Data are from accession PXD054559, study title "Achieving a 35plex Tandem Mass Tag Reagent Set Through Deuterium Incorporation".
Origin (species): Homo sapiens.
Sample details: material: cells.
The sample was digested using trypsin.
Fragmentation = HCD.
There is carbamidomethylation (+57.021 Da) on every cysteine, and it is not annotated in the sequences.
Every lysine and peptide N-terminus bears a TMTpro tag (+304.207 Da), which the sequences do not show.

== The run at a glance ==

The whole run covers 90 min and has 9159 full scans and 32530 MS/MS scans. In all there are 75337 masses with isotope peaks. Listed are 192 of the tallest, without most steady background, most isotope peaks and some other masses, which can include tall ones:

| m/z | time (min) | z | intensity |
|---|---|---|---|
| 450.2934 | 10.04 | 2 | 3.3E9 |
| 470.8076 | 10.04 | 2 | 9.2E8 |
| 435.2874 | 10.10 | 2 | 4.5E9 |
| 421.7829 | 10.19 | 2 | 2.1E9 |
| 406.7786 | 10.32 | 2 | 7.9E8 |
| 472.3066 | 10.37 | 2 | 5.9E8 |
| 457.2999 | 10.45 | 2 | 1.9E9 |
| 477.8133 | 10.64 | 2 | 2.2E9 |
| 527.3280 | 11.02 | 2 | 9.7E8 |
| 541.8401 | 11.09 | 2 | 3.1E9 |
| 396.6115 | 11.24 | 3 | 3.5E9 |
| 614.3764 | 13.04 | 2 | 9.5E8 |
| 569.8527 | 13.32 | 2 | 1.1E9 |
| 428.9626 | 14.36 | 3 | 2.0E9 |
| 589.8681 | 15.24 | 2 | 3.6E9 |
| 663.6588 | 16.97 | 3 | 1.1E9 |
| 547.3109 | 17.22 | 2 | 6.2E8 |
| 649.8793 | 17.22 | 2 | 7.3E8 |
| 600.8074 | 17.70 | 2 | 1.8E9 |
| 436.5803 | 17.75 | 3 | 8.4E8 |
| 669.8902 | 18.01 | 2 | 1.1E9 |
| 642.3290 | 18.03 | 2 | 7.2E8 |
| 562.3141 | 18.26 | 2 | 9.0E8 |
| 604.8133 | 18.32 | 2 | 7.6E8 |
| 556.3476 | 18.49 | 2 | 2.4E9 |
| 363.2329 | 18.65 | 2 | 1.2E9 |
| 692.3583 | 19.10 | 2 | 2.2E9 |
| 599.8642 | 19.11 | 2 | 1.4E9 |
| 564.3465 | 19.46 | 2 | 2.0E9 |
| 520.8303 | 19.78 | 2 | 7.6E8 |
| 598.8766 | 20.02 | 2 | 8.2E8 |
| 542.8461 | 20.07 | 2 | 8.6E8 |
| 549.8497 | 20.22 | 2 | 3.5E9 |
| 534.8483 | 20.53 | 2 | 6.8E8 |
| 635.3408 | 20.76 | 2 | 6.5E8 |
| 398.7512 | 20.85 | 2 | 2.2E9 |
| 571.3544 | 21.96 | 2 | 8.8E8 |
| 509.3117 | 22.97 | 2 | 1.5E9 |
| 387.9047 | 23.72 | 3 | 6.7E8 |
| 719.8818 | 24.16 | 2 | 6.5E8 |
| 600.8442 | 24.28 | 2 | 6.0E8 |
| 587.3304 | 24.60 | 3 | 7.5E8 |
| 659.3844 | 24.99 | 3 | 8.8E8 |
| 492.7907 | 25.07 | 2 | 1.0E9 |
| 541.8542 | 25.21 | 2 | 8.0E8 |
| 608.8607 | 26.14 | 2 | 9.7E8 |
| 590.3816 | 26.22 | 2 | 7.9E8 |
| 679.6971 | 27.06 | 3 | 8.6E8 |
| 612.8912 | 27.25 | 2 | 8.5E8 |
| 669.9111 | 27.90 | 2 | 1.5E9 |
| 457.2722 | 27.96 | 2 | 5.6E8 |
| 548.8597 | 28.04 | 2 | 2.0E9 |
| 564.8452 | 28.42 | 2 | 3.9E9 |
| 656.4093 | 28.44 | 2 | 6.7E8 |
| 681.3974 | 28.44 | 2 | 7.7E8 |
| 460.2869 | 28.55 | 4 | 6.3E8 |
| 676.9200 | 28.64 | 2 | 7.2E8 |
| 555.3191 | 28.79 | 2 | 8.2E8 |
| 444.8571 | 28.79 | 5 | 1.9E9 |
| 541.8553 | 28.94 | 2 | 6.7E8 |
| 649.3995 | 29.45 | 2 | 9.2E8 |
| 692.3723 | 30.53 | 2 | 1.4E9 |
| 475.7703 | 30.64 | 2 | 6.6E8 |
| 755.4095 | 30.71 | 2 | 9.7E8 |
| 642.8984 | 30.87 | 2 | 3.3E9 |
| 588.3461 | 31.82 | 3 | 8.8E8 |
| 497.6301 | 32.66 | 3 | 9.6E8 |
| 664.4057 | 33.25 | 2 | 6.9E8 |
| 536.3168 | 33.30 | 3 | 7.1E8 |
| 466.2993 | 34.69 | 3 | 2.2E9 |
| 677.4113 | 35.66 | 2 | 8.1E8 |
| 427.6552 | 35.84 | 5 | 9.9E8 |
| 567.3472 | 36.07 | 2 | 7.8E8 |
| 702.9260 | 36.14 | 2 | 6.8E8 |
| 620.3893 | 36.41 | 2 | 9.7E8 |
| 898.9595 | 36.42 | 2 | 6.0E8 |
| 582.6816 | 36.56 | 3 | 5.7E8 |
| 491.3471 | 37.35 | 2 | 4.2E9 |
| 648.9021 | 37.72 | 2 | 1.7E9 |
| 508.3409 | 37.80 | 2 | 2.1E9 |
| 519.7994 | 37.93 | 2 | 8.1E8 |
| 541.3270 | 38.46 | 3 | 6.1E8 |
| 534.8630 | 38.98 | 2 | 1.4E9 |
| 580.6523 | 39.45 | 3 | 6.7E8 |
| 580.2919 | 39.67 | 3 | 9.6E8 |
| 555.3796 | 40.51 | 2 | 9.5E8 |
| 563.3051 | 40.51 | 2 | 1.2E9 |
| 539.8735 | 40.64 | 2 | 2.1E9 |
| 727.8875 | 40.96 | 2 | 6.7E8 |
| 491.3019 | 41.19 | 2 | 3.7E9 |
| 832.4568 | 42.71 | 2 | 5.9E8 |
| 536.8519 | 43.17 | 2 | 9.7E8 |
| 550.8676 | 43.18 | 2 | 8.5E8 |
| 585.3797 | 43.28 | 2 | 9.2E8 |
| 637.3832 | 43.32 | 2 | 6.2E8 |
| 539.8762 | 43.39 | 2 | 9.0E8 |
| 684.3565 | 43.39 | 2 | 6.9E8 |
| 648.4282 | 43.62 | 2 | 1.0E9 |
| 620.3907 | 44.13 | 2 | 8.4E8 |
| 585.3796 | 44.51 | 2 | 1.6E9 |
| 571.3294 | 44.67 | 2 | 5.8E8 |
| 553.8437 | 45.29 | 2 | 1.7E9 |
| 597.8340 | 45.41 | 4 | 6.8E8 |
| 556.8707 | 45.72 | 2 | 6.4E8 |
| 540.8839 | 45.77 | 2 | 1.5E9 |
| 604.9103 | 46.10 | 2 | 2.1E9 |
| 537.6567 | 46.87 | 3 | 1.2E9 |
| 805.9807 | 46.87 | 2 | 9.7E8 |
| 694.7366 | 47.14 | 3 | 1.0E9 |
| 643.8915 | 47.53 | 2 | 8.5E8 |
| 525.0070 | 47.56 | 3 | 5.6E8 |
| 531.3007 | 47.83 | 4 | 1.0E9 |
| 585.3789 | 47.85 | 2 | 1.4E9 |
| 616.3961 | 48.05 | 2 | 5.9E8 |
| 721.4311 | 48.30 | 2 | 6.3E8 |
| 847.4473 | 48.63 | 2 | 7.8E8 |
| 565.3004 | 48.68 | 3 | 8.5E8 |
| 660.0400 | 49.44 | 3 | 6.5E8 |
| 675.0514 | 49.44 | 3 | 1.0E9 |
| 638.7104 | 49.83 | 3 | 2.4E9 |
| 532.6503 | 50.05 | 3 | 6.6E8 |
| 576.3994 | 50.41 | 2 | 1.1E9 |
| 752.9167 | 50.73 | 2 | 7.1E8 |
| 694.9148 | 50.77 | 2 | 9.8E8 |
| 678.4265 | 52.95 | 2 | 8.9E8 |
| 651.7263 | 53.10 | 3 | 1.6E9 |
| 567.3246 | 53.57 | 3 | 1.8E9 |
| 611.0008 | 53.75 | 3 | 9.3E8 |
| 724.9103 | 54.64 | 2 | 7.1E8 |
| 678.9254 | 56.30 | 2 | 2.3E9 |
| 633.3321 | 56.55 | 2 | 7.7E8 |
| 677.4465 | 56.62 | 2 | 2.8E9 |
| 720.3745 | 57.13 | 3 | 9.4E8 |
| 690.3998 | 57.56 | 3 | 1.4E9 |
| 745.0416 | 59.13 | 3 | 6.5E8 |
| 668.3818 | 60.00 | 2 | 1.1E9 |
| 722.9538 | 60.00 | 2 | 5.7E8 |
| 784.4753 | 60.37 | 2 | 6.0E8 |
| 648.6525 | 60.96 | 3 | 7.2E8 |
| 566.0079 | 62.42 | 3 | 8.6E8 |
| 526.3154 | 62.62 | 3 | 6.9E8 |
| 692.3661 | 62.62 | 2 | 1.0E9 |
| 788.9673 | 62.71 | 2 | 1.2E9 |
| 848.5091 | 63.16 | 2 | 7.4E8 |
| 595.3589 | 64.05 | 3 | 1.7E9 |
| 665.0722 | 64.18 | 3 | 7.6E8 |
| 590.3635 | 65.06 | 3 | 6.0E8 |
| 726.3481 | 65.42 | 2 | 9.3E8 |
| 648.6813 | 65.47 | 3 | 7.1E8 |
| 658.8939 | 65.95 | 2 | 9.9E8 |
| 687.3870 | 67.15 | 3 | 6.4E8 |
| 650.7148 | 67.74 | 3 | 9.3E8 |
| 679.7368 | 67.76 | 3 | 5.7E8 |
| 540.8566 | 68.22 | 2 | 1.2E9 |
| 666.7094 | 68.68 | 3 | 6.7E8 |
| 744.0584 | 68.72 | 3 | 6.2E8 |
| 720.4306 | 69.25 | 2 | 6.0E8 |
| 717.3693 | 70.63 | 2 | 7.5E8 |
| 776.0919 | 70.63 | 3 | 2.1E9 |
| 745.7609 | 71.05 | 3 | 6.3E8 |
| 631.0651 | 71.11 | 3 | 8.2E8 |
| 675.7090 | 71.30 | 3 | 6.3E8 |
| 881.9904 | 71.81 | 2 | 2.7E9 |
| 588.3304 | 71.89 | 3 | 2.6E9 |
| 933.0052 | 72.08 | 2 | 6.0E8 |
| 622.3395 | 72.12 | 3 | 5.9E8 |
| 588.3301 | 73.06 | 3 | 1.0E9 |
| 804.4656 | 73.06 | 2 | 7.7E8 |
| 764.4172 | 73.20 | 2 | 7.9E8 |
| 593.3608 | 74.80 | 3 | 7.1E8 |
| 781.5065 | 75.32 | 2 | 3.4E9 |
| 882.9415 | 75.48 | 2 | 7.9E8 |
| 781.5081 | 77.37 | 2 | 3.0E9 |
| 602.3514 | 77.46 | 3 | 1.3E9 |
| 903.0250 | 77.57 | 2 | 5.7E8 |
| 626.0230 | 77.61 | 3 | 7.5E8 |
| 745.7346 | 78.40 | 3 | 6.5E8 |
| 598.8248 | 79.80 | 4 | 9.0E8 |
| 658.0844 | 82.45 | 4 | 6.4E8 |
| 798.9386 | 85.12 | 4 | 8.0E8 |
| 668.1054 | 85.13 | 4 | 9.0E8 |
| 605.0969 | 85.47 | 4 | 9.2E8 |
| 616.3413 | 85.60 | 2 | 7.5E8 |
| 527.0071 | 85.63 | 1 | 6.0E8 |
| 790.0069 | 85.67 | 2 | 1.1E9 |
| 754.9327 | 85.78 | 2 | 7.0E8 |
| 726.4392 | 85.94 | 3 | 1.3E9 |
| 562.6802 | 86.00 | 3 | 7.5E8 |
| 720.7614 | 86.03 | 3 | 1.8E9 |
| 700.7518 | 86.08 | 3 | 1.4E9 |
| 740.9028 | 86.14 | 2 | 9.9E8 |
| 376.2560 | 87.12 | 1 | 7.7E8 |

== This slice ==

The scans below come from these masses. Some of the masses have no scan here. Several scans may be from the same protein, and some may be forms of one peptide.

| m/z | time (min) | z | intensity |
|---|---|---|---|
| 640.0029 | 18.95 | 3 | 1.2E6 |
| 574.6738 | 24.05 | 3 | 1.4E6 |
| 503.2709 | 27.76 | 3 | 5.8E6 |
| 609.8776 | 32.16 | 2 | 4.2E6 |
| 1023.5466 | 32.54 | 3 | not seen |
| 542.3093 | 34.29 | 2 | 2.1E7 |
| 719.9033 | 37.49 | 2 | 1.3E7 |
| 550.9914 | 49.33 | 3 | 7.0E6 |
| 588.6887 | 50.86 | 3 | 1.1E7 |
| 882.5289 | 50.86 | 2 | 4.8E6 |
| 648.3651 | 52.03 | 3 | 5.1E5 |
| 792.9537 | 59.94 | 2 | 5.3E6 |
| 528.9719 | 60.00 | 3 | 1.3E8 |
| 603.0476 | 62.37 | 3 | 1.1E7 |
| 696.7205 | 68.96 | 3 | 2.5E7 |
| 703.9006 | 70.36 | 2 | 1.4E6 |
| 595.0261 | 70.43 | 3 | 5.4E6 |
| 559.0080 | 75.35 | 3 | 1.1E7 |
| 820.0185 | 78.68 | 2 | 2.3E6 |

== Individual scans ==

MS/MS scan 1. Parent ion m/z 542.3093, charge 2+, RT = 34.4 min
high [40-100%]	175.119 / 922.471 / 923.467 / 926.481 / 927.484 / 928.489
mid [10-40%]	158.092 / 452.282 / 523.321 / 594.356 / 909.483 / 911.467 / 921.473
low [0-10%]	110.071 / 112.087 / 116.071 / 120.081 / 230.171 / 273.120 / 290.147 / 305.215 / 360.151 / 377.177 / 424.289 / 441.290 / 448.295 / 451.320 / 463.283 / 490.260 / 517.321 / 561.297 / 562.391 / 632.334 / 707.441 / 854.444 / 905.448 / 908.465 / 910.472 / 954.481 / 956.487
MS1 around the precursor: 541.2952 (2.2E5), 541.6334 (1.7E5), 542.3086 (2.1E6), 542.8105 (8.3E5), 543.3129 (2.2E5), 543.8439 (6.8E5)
Assignment: FAALSDR (prob. 99%)
Fragment annotation: 112.087 imm(R-NH3), 120.081 imm(F), 158.092 y1-NH3, 175.119 y1, 273.120 y2-NH3, 290.147 y2, 305.215 whole tag, 360.151 y3-NH3, 377.177 y3, 424.289 a1, 452.282 b1, 490.260 y4, 523.321 b2, 561.297 y5, 594.356 b3, 632.334 y6, 707.441 b4

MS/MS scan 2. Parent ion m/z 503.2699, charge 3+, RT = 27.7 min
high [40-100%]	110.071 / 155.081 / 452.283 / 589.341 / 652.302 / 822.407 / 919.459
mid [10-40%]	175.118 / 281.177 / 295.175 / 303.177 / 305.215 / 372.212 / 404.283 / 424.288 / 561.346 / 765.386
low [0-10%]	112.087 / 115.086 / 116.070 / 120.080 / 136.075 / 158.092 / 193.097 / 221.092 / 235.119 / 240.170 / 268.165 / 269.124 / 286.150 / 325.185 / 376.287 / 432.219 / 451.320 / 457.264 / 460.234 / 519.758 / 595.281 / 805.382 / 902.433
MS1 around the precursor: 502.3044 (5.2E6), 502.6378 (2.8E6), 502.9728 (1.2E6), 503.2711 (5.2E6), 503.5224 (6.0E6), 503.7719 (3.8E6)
Assignment: FHPGLGYEQR (prob. 99%)
Fragment annotation: 110.071 imm(H), 112.087 imm(R-NH3), 120.080 imm(F), 136.075 imm(Y), 155.081 PG internal, 158.092 y1-NH3, 175.118 y1, 193.097 GY-CO internal, 221.092 GY internal, 235.119 HP internal, 268.165 PGL internal, 286.150 y2-NH3, 295.175 b2++, 303.177 y2, 305.215 whole tag, 325.185 PGLG internal, 372.212 b4++, 424.288 a1, 432.219 y3, 452.283 b1, 457.264 b6++, 460.234 y8++, 519.758 y9-H2O++, 561.346 a2, 589.341 b2, 595.281 y4, 652.302 y5, 765.386 y6, 805.382 y7-NH3, 822.407 y7, 902.433 y8-NH3, 919.459 y8

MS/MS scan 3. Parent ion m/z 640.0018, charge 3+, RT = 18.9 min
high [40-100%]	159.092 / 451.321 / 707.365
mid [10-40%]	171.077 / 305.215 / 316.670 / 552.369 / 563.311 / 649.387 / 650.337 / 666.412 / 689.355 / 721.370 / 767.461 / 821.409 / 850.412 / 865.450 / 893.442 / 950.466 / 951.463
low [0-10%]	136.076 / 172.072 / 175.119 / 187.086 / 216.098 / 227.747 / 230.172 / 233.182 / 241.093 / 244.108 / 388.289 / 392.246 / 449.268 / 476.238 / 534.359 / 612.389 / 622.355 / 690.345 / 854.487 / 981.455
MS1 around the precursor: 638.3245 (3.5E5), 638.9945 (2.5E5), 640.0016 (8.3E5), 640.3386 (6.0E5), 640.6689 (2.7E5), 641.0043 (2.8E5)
Assignment: SGNSGWGNSTNTK (prob. 99%)
Fragment annotation: 159.092 imm(W), 172.072 GN internal, 216.098 TN internal, 244.108 GW internal, 305.215 whole tag, 392.246 b1, 449.268 b2, 451.321 y1, 534.359 y2-H2O, 552.369 y2, 563.311 b3, 649.387 y3-NH3, 666.412 y3, 689.355 b5-H2O, 690.345 b5-NH3, 707.365 b5, 767.461 y4, 854.487 y5, 865.450 a6, 893.442 b6, 950.466 b7, 951.463 b7 isotope

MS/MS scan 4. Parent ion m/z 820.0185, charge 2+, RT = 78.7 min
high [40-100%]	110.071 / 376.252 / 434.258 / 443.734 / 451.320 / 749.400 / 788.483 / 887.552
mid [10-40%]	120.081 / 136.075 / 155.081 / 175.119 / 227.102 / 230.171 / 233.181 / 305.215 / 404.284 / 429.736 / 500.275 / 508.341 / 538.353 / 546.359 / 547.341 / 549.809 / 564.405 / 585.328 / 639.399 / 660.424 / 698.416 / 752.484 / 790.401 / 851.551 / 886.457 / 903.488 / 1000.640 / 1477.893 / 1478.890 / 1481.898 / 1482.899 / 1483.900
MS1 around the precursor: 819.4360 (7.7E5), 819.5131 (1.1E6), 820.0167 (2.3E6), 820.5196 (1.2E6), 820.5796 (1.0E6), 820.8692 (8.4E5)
Assignment: EILQVITSK (prob. 99%)
Fragment annotation: 305.215 whole tag, 434.258 b1, 451.320 y1, 538.353 y2, 547.341 b2, 639.399 y3, 660.424 b3, 752.484 y4, 788.483 b4, 851.551 y5, 887.552 b5, 1000.640 b6

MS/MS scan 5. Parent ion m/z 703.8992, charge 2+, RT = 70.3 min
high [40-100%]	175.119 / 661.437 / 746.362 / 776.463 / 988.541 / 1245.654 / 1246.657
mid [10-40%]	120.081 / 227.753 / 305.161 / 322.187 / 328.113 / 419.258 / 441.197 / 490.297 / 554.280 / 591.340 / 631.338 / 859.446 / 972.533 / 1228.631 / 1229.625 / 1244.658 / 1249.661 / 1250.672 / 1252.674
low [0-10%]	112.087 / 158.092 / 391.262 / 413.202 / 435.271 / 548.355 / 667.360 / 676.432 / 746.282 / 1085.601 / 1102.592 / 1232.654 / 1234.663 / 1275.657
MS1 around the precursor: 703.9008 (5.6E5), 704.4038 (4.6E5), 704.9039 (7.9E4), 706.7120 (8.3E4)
Assignment: NPDDILLFR (prob. 99%)
Fragment annotation: 112.087 imm(R-NH3), 120.081 imm(F), 158.092 y1-NH3, 175.119 y1, 305.161 y2-NH3, 322.187 y2, 328.113 PDD internal, 391.262 a1, 419.258 b1, 435.271 y3, 441.197 PDDI internal, 548.355 y4, 554.280 PDDIL internal, 631.338 b3, 661.437 y5, 667.360 PDDILL internal, 746.362 b4, 776.463 y6, 859.446 b5, 972.533 b6, 988.541 y8, 1085.601 b7

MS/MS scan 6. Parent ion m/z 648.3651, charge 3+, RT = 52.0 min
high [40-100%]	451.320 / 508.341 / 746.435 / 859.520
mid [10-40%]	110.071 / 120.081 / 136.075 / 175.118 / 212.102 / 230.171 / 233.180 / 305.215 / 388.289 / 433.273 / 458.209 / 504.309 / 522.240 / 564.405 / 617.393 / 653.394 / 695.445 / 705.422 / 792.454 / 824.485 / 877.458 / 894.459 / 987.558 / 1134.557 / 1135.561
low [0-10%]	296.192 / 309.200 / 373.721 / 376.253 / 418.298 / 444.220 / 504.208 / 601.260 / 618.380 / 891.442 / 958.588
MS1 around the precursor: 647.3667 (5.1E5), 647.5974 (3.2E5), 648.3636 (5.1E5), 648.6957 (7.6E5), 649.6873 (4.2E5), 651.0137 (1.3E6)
Assignment: QAIELVESGGM[Oxidation]GK (prob. 99%)
Fragment annotation: 305.215 whole tag, 433.273 b1, 451.320 y1, 504.309 b2, 508.341 y2, 617.393 b3, 705.422 y5-CH4SO, 746.435 b4, 792.454 y6-CH4SO, 859.520 b5, 958.588 b6

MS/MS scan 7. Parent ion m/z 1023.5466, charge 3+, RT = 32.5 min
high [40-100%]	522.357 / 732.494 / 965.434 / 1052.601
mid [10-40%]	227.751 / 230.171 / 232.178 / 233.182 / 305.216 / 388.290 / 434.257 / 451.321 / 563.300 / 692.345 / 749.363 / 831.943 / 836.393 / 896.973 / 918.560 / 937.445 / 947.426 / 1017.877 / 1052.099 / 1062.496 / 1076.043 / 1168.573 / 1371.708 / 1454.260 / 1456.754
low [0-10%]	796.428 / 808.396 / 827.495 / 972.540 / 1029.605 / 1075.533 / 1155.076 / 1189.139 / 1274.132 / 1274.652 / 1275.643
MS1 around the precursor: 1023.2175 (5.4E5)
Assignment: EEEGSEPPKAETQEGEPIAK via the M+1 peak (prob. 98%)
Fragment annotation: 305.216 whole tag, 434.257 b1, 451.321 y1, 522.357 y2, 563.300 b2, 692.345 b3, 732.494 y4, 749.363 b4, 796.428 b9++, 808.396 a5, 827.495 PPKAE internal, 831.943 b10++, 836.393 b5, 918.560 y6, 937.445 a6, 947.426 b6-H2O, 965.434 b6, 1052.099 y14++, 1052.601 y14++ isotope, 1062.496 b7, 1075.533 b14++, 1076.043 b14++ isotope, 1168.573 b16++

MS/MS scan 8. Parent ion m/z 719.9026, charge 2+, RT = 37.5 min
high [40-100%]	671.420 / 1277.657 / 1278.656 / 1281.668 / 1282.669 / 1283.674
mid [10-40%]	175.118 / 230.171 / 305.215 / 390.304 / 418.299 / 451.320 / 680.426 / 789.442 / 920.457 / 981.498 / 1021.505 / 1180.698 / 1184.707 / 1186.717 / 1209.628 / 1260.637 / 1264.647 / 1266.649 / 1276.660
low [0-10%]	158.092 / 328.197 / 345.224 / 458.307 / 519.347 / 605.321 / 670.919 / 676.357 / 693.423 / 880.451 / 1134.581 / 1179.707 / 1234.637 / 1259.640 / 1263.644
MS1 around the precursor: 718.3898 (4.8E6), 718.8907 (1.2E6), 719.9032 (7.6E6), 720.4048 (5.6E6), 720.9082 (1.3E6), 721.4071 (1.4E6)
Assignment: ITSNCTIGLR (prob. 99%)
Fragment annotation: 158.092 y1-NH3, 175.118 y1, 305.215 whole tag, 328.197 y3-NH3, 345.224 y3, 390.304 a1, 418.299 b1, 458.307 y4, 519.347 b2, 880.451 b5, 920.457 y8, 981.498 b6, 1021.505 y9, 1134.581 b8-NH3

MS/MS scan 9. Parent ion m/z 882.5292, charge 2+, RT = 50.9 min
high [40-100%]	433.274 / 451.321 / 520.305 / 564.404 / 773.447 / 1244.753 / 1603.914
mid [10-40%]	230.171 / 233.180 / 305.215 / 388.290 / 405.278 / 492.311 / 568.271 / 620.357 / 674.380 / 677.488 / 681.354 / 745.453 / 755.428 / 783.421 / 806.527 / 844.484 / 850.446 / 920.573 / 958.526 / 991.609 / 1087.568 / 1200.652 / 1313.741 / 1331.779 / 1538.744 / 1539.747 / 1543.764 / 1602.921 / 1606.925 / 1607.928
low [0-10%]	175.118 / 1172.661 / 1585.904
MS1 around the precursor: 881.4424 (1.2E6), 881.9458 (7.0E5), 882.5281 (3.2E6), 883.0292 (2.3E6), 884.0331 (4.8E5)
Assignment: QSPGVANELLK (prob. 99%)
Fragment annotation: 305.215 whole tag, 405.278 a1, 433.274 b1, 451.321 y1, 492.311 a2, 520.305 b2, 564.404 y2, 568.271 PGVANE internal, 674.380 b4, 677.488 y3, 745.453 a5, 773.447 b5, 806.527 y4, 844.484 b6, 920.573 y5, 958.526 b7, 991.609 y6, 1087.568 b8, 1172.661 a9, 1200.652 b9, 1244.753 y9, 1313.741 b10, 1331.779 y10

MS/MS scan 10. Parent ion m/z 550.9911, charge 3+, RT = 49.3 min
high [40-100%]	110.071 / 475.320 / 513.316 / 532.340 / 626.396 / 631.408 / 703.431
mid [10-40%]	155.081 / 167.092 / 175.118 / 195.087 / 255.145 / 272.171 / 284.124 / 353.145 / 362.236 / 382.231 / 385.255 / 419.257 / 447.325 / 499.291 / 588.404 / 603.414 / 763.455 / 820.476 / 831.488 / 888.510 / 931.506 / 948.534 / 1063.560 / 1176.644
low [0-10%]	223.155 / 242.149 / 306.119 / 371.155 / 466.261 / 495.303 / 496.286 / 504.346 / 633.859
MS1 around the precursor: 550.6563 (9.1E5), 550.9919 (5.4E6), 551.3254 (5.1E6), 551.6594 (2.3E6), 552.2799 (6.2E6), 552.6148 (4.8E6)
Assignment: GIIDQGHIQLPR (prob. 99%)
Fragment annotation: 110.071 imm(H), 167.092 GH-CO internal, 175.118 y1, 195.087 GH internal, 242.149 IQ internal, 255.145 y2-NH3, 272.171 y2, 362.236 b1, 382.231 y6++, 385.255 y3, 447.325 a2, 466.261 y8-NH3++, 475.320 b2, 495.303 y4-H2O, 496.286 y4-NH3, 513.316 y4, 588.404 b3, 626.396 y5, 633.859 b9++, 703.431 b4, 763.455 y6, 820.476 y7, 831.488 b5, 888.510 b6, 931.506 y8-NH3, 948.534 y8, 1063.560 y9, 1176.644 y10

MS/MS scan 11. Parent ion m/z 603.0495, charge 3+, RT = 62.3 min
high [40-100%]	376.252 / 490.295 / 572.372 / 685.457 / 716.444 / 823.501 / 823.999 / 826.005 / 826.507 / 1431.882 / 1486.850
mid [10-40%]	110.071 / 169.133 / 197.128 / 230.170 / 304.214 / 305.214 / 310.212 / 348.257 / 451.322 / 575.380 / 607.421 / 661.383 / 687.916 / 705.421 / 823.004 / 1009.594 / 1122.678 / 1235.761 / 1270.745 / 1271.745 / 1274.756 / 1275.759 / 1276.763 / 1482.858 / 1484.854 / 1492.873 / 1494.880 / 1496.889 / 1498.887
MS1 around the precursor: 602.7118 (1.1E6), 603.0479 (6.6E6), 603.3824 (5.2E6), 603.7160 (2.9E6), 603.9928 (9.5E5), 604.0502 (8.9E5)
Assignment: APVLLSSLDRK (prob. 99%)
Fragment annotation: 304.214 y2++, 305.214 whole tag, 310.212 PVL internal, 348.257 a1, 376.252 b1, 451.322 y1, 572.372 b3, 607.421 y2, 685.457 b4, 705.421 y3-NH3, 716.444 y10++, 1009.594 y6, 1122.678 y7, 1235.761 y8, 1431.882 y10

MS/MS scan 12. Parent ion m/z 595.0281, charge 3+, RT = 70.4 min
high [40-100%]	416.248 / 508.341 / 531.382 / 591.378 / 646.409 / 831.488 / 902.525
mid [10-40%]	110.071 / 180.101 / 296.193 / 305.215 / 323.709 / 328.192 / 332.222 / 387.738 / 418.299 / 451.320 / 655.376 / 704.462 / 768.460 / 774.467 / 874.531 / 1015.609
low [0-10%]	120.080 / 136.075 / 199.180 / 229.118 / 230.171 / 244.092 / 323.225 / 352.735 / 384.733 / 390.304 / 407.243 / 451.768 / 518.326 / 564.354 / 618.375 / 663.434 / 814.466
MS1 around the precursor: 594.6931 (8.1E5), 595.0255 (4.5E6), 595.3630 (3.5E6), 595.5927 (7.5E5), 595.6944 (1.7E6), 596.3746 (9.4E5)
Assignment: LLDQGALLM[Oxidation]GK (prob. 99%)
Fragment annotation: 229.118 LD internal, 244.092 DQ internal, 296.193 y3-CH4SO++, 305.215 whole tag, 328.192 y3++, 352.735 y4-CH4SO++, 384.733 y4++, 390.304 a1, 418.299 b1, 451.320 y1, 508.341 y2, 531.382 b2, 591.378 y3-CH4SO, 646.409 b3, 655.376 y3, 704.462 y4-CH4SO, 768.460 y4, 774.467 b4, 814.466 b5-NH3, 831.488 b5, 874.531 a6, 902.525 b6, 1015.609 b7

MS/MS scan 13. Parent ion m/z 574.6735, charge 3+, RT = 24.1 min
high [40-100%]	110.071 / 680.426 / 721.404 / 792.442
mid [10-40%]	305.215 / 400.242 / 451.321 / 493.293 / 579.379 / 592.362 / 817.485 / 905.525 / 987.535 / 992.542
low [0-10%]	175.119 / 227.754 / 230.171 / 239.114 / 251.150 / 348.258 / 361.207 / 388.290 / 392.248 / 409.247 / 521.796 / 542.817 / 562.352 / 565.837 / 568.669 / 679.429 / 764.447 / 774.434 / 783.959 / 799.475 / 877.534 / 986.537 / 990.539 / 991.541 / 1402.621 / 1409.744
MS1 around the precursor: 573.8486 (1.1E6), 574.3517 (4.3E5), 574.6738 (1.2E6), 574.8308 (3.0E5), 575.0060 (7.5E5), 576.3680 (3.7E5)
Assignment: STVEALHTQK (prob. 99%)
Fragment annotation: 110.071 imm(H), 239.114 HT internal, 251.150 LH internal, 305.215 whole tag, 392.248 b1, 400.242 y4-H2O++, 409.247 y4++, 451.321 y1, 493.293 b2, 521.796 b7++, 562.352 y2-NH3, 568.669 p-H2O+++, 579.379 y2, 592.362 b3, 680.426 y3, 721.404 b4, 764.447 a5, 774.434 b5-H2O, 792.442 b5, 799.475 y4-H2O, 817.485 y4, 877.534 a6, 905.525 b6

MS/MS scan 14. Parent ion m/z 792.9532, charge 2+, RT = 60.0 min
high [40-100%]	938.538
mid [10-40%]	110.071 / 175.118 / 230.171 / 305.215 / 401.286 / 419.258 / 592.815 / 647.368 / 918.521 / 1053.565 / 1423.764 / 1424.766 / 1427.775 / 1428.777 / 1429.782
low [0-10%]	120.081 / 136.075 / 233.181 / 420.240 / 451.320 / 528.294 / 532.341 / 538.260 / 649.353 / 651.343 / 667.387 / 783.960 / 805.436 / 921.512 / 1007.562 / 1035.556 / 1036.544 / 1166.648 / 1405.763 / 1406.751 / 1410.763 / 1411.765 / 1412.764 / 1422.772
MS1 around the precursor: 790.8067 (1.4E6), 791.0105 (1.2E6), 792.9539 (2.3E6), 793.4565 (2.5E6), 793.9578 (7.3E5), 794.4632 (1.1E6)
Assignment: NLN[Deamidated]GTLHELLR (prob. 99%)
Fragment annotation: 110.071 imm(H), 175.118 y1, 305.215 whole tag, 401.286 y3, 419.258 b1, 528.294 b7++, 532.341 b2, 592.815 b8++, 647.368 b3, 649.353 b9++, 667.387 y5, 805.436 b5, 918.521 b6, 921.512 y8-NH3, 938.538 y8, 1035.556 y9-H2O, 1036.544 y9-NH3, 1053.565 y9, 1166.648 y10

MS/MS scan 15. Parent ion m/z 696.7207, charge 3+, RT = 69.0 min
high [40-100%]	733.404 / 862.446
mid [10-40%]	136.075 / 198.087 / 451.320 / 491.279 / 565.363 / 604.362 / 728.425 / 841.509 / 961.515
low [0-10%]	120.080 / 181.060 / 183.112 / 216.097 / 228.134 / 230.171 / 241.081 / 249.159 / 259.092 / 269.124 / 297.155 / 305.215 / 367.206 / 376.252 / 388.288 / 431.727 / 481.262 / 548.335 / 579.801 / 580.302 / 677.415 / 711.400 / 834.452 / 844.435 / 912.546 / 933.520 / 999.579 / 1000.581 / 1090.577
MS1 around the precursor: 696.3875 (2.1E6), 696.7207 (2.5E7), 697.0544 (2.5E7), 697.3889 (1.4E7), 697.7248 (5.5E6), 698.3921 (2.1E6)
Assignment: ADLEEVQSALYNK (prob. 99%)
Fragment annotation: 136.075 imm(Y), 198.087 QS-H2O internal, 216.097 QS internal, 228.134 VQ internal, 241.081 EE-H2O internal, 259.092 EE internal, 305.215 whole tag, 376.252 b1, 451.320 y1, 491.279 b2, 548.335 y2-NH3, 565.363 y2, 604.362 b3, 711.400 y3-NH3, 728.425 y3, 733.404 b4, 834.452 a5, 841.509 y4, 844.435 b5-H2O, 862.446 b5, 912.546 y5, 933.520 a6, 961.515 b6, 999.579 y6, 1000.581 y6 isotope

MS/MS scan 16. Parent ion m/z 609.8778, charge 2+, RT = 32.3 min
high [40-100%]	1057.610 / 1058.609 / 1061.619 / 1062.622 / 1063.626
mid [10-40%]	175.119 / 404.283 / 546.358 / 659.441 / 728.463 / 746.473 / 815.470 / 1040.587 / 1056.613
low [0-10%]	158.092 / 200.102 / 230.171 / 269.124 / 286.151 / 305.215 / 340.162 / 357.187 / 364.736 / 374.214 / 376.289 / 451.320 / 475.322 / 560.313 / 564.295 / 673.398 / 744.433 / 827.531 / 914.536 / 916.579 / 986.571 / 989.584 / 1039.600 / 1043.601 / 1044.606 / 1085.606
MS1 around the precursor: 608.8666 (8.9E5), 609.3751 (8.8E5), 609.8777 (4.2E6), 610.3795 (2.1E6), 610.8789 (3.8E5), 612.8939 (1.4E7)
Assignment: VAAISVAQR (prob. 99%)
Fragment annotation: 158.092 y1-NH3, 175.119 y1, 286.151 y2-NH3, 305.215 whole tag, 357.187 y3-NH3, 374.214 y3, 376.289 a1, 404.283 b1, 475.322 b2, 546.358 b3, 560.313 y5, 659.441 b4, 673.398 y6, 728.463 b5-H2O, 744.433 y7, 746.473 b5, 815.470 y8, 827.531 b6-H2O, 916.579 b7

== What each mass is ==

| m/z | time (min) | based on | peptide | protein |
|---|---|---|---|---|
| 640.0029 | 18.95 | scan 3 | SGNSGWGNSTNTK | TNRC6C |
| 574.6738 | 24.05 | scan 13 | STVEALHTQK | PCNT |
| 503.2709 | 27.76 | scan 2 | FHPGLGYEQR | PTGFRN |
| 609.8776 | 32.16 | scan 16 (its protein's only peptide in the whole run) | VAAISVAQR | DHX40 (rests on one peptide) |
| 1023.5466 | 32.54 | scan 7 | EEEGSEPPKAETQEGEPIAK via the M+1 peak | PPIE |
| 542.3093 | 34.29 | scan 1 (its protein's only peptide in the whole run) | FAALSDR | ANKZF1 (rests on one peptide) |
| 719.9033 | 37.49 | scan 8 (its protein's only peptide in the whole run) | ITSNCTIGLR | USP22 (rests on one peptide) |
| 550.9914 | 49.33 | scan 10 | GIIDQGHIQLPR | TNRC6C |
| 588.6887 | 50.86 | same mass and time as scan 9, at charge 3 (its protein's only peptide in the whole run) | QSPGVANELLK | NBAS (rests on one peptide) |
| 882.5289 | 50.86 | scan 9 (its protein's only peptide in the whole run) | QSPGVANELLK | NBAS (rests on one peptide) |
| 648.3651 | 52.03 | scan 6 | QAIELVESGGM[Oxidation]GK | SLC9A1 |
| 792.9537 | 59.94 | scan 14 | NLN[Deamidated]GTLHELLR | ALDH18A1 |
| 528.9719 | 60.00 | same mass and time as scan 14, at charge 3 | NLN[Deamidated]GTLHELLR | ALDH18A1 |
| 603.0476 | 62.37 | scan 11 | APVLLSSLDRK | PTGFRN |
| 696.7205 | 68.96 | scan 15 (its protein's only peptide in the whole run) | ADLEEVQSALYNK | KIF15 (rests on one peptide) |
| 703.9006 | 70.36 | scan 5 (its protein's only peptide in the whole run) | NPDDILLFR | UPF3A (rests on one peptide) |
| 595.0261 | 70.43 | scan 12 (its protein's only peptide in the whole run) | LLDQGALLM[Oxidation]GK | QRSL1 (rests on one peptide) |
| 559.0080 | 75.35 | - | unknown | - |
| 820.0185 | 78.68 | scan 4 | EILQVITSK | AFG2B |

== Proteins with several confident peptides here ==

- Scans 2 and 11: 2 peptides of Prostaglandin F2 receptor negative regulator (PTGFRN, Q9P2B2). These scans cover residues 205-214 and 742-752 of its 879 residues.
- Scans 3 and 10: 2 peptides of Trinucleotide repeat-containing gene 6C protein (TNRC6C, Q9HCJ0). These scans cover residues 635-646 and 846-858 of its 1936 residues.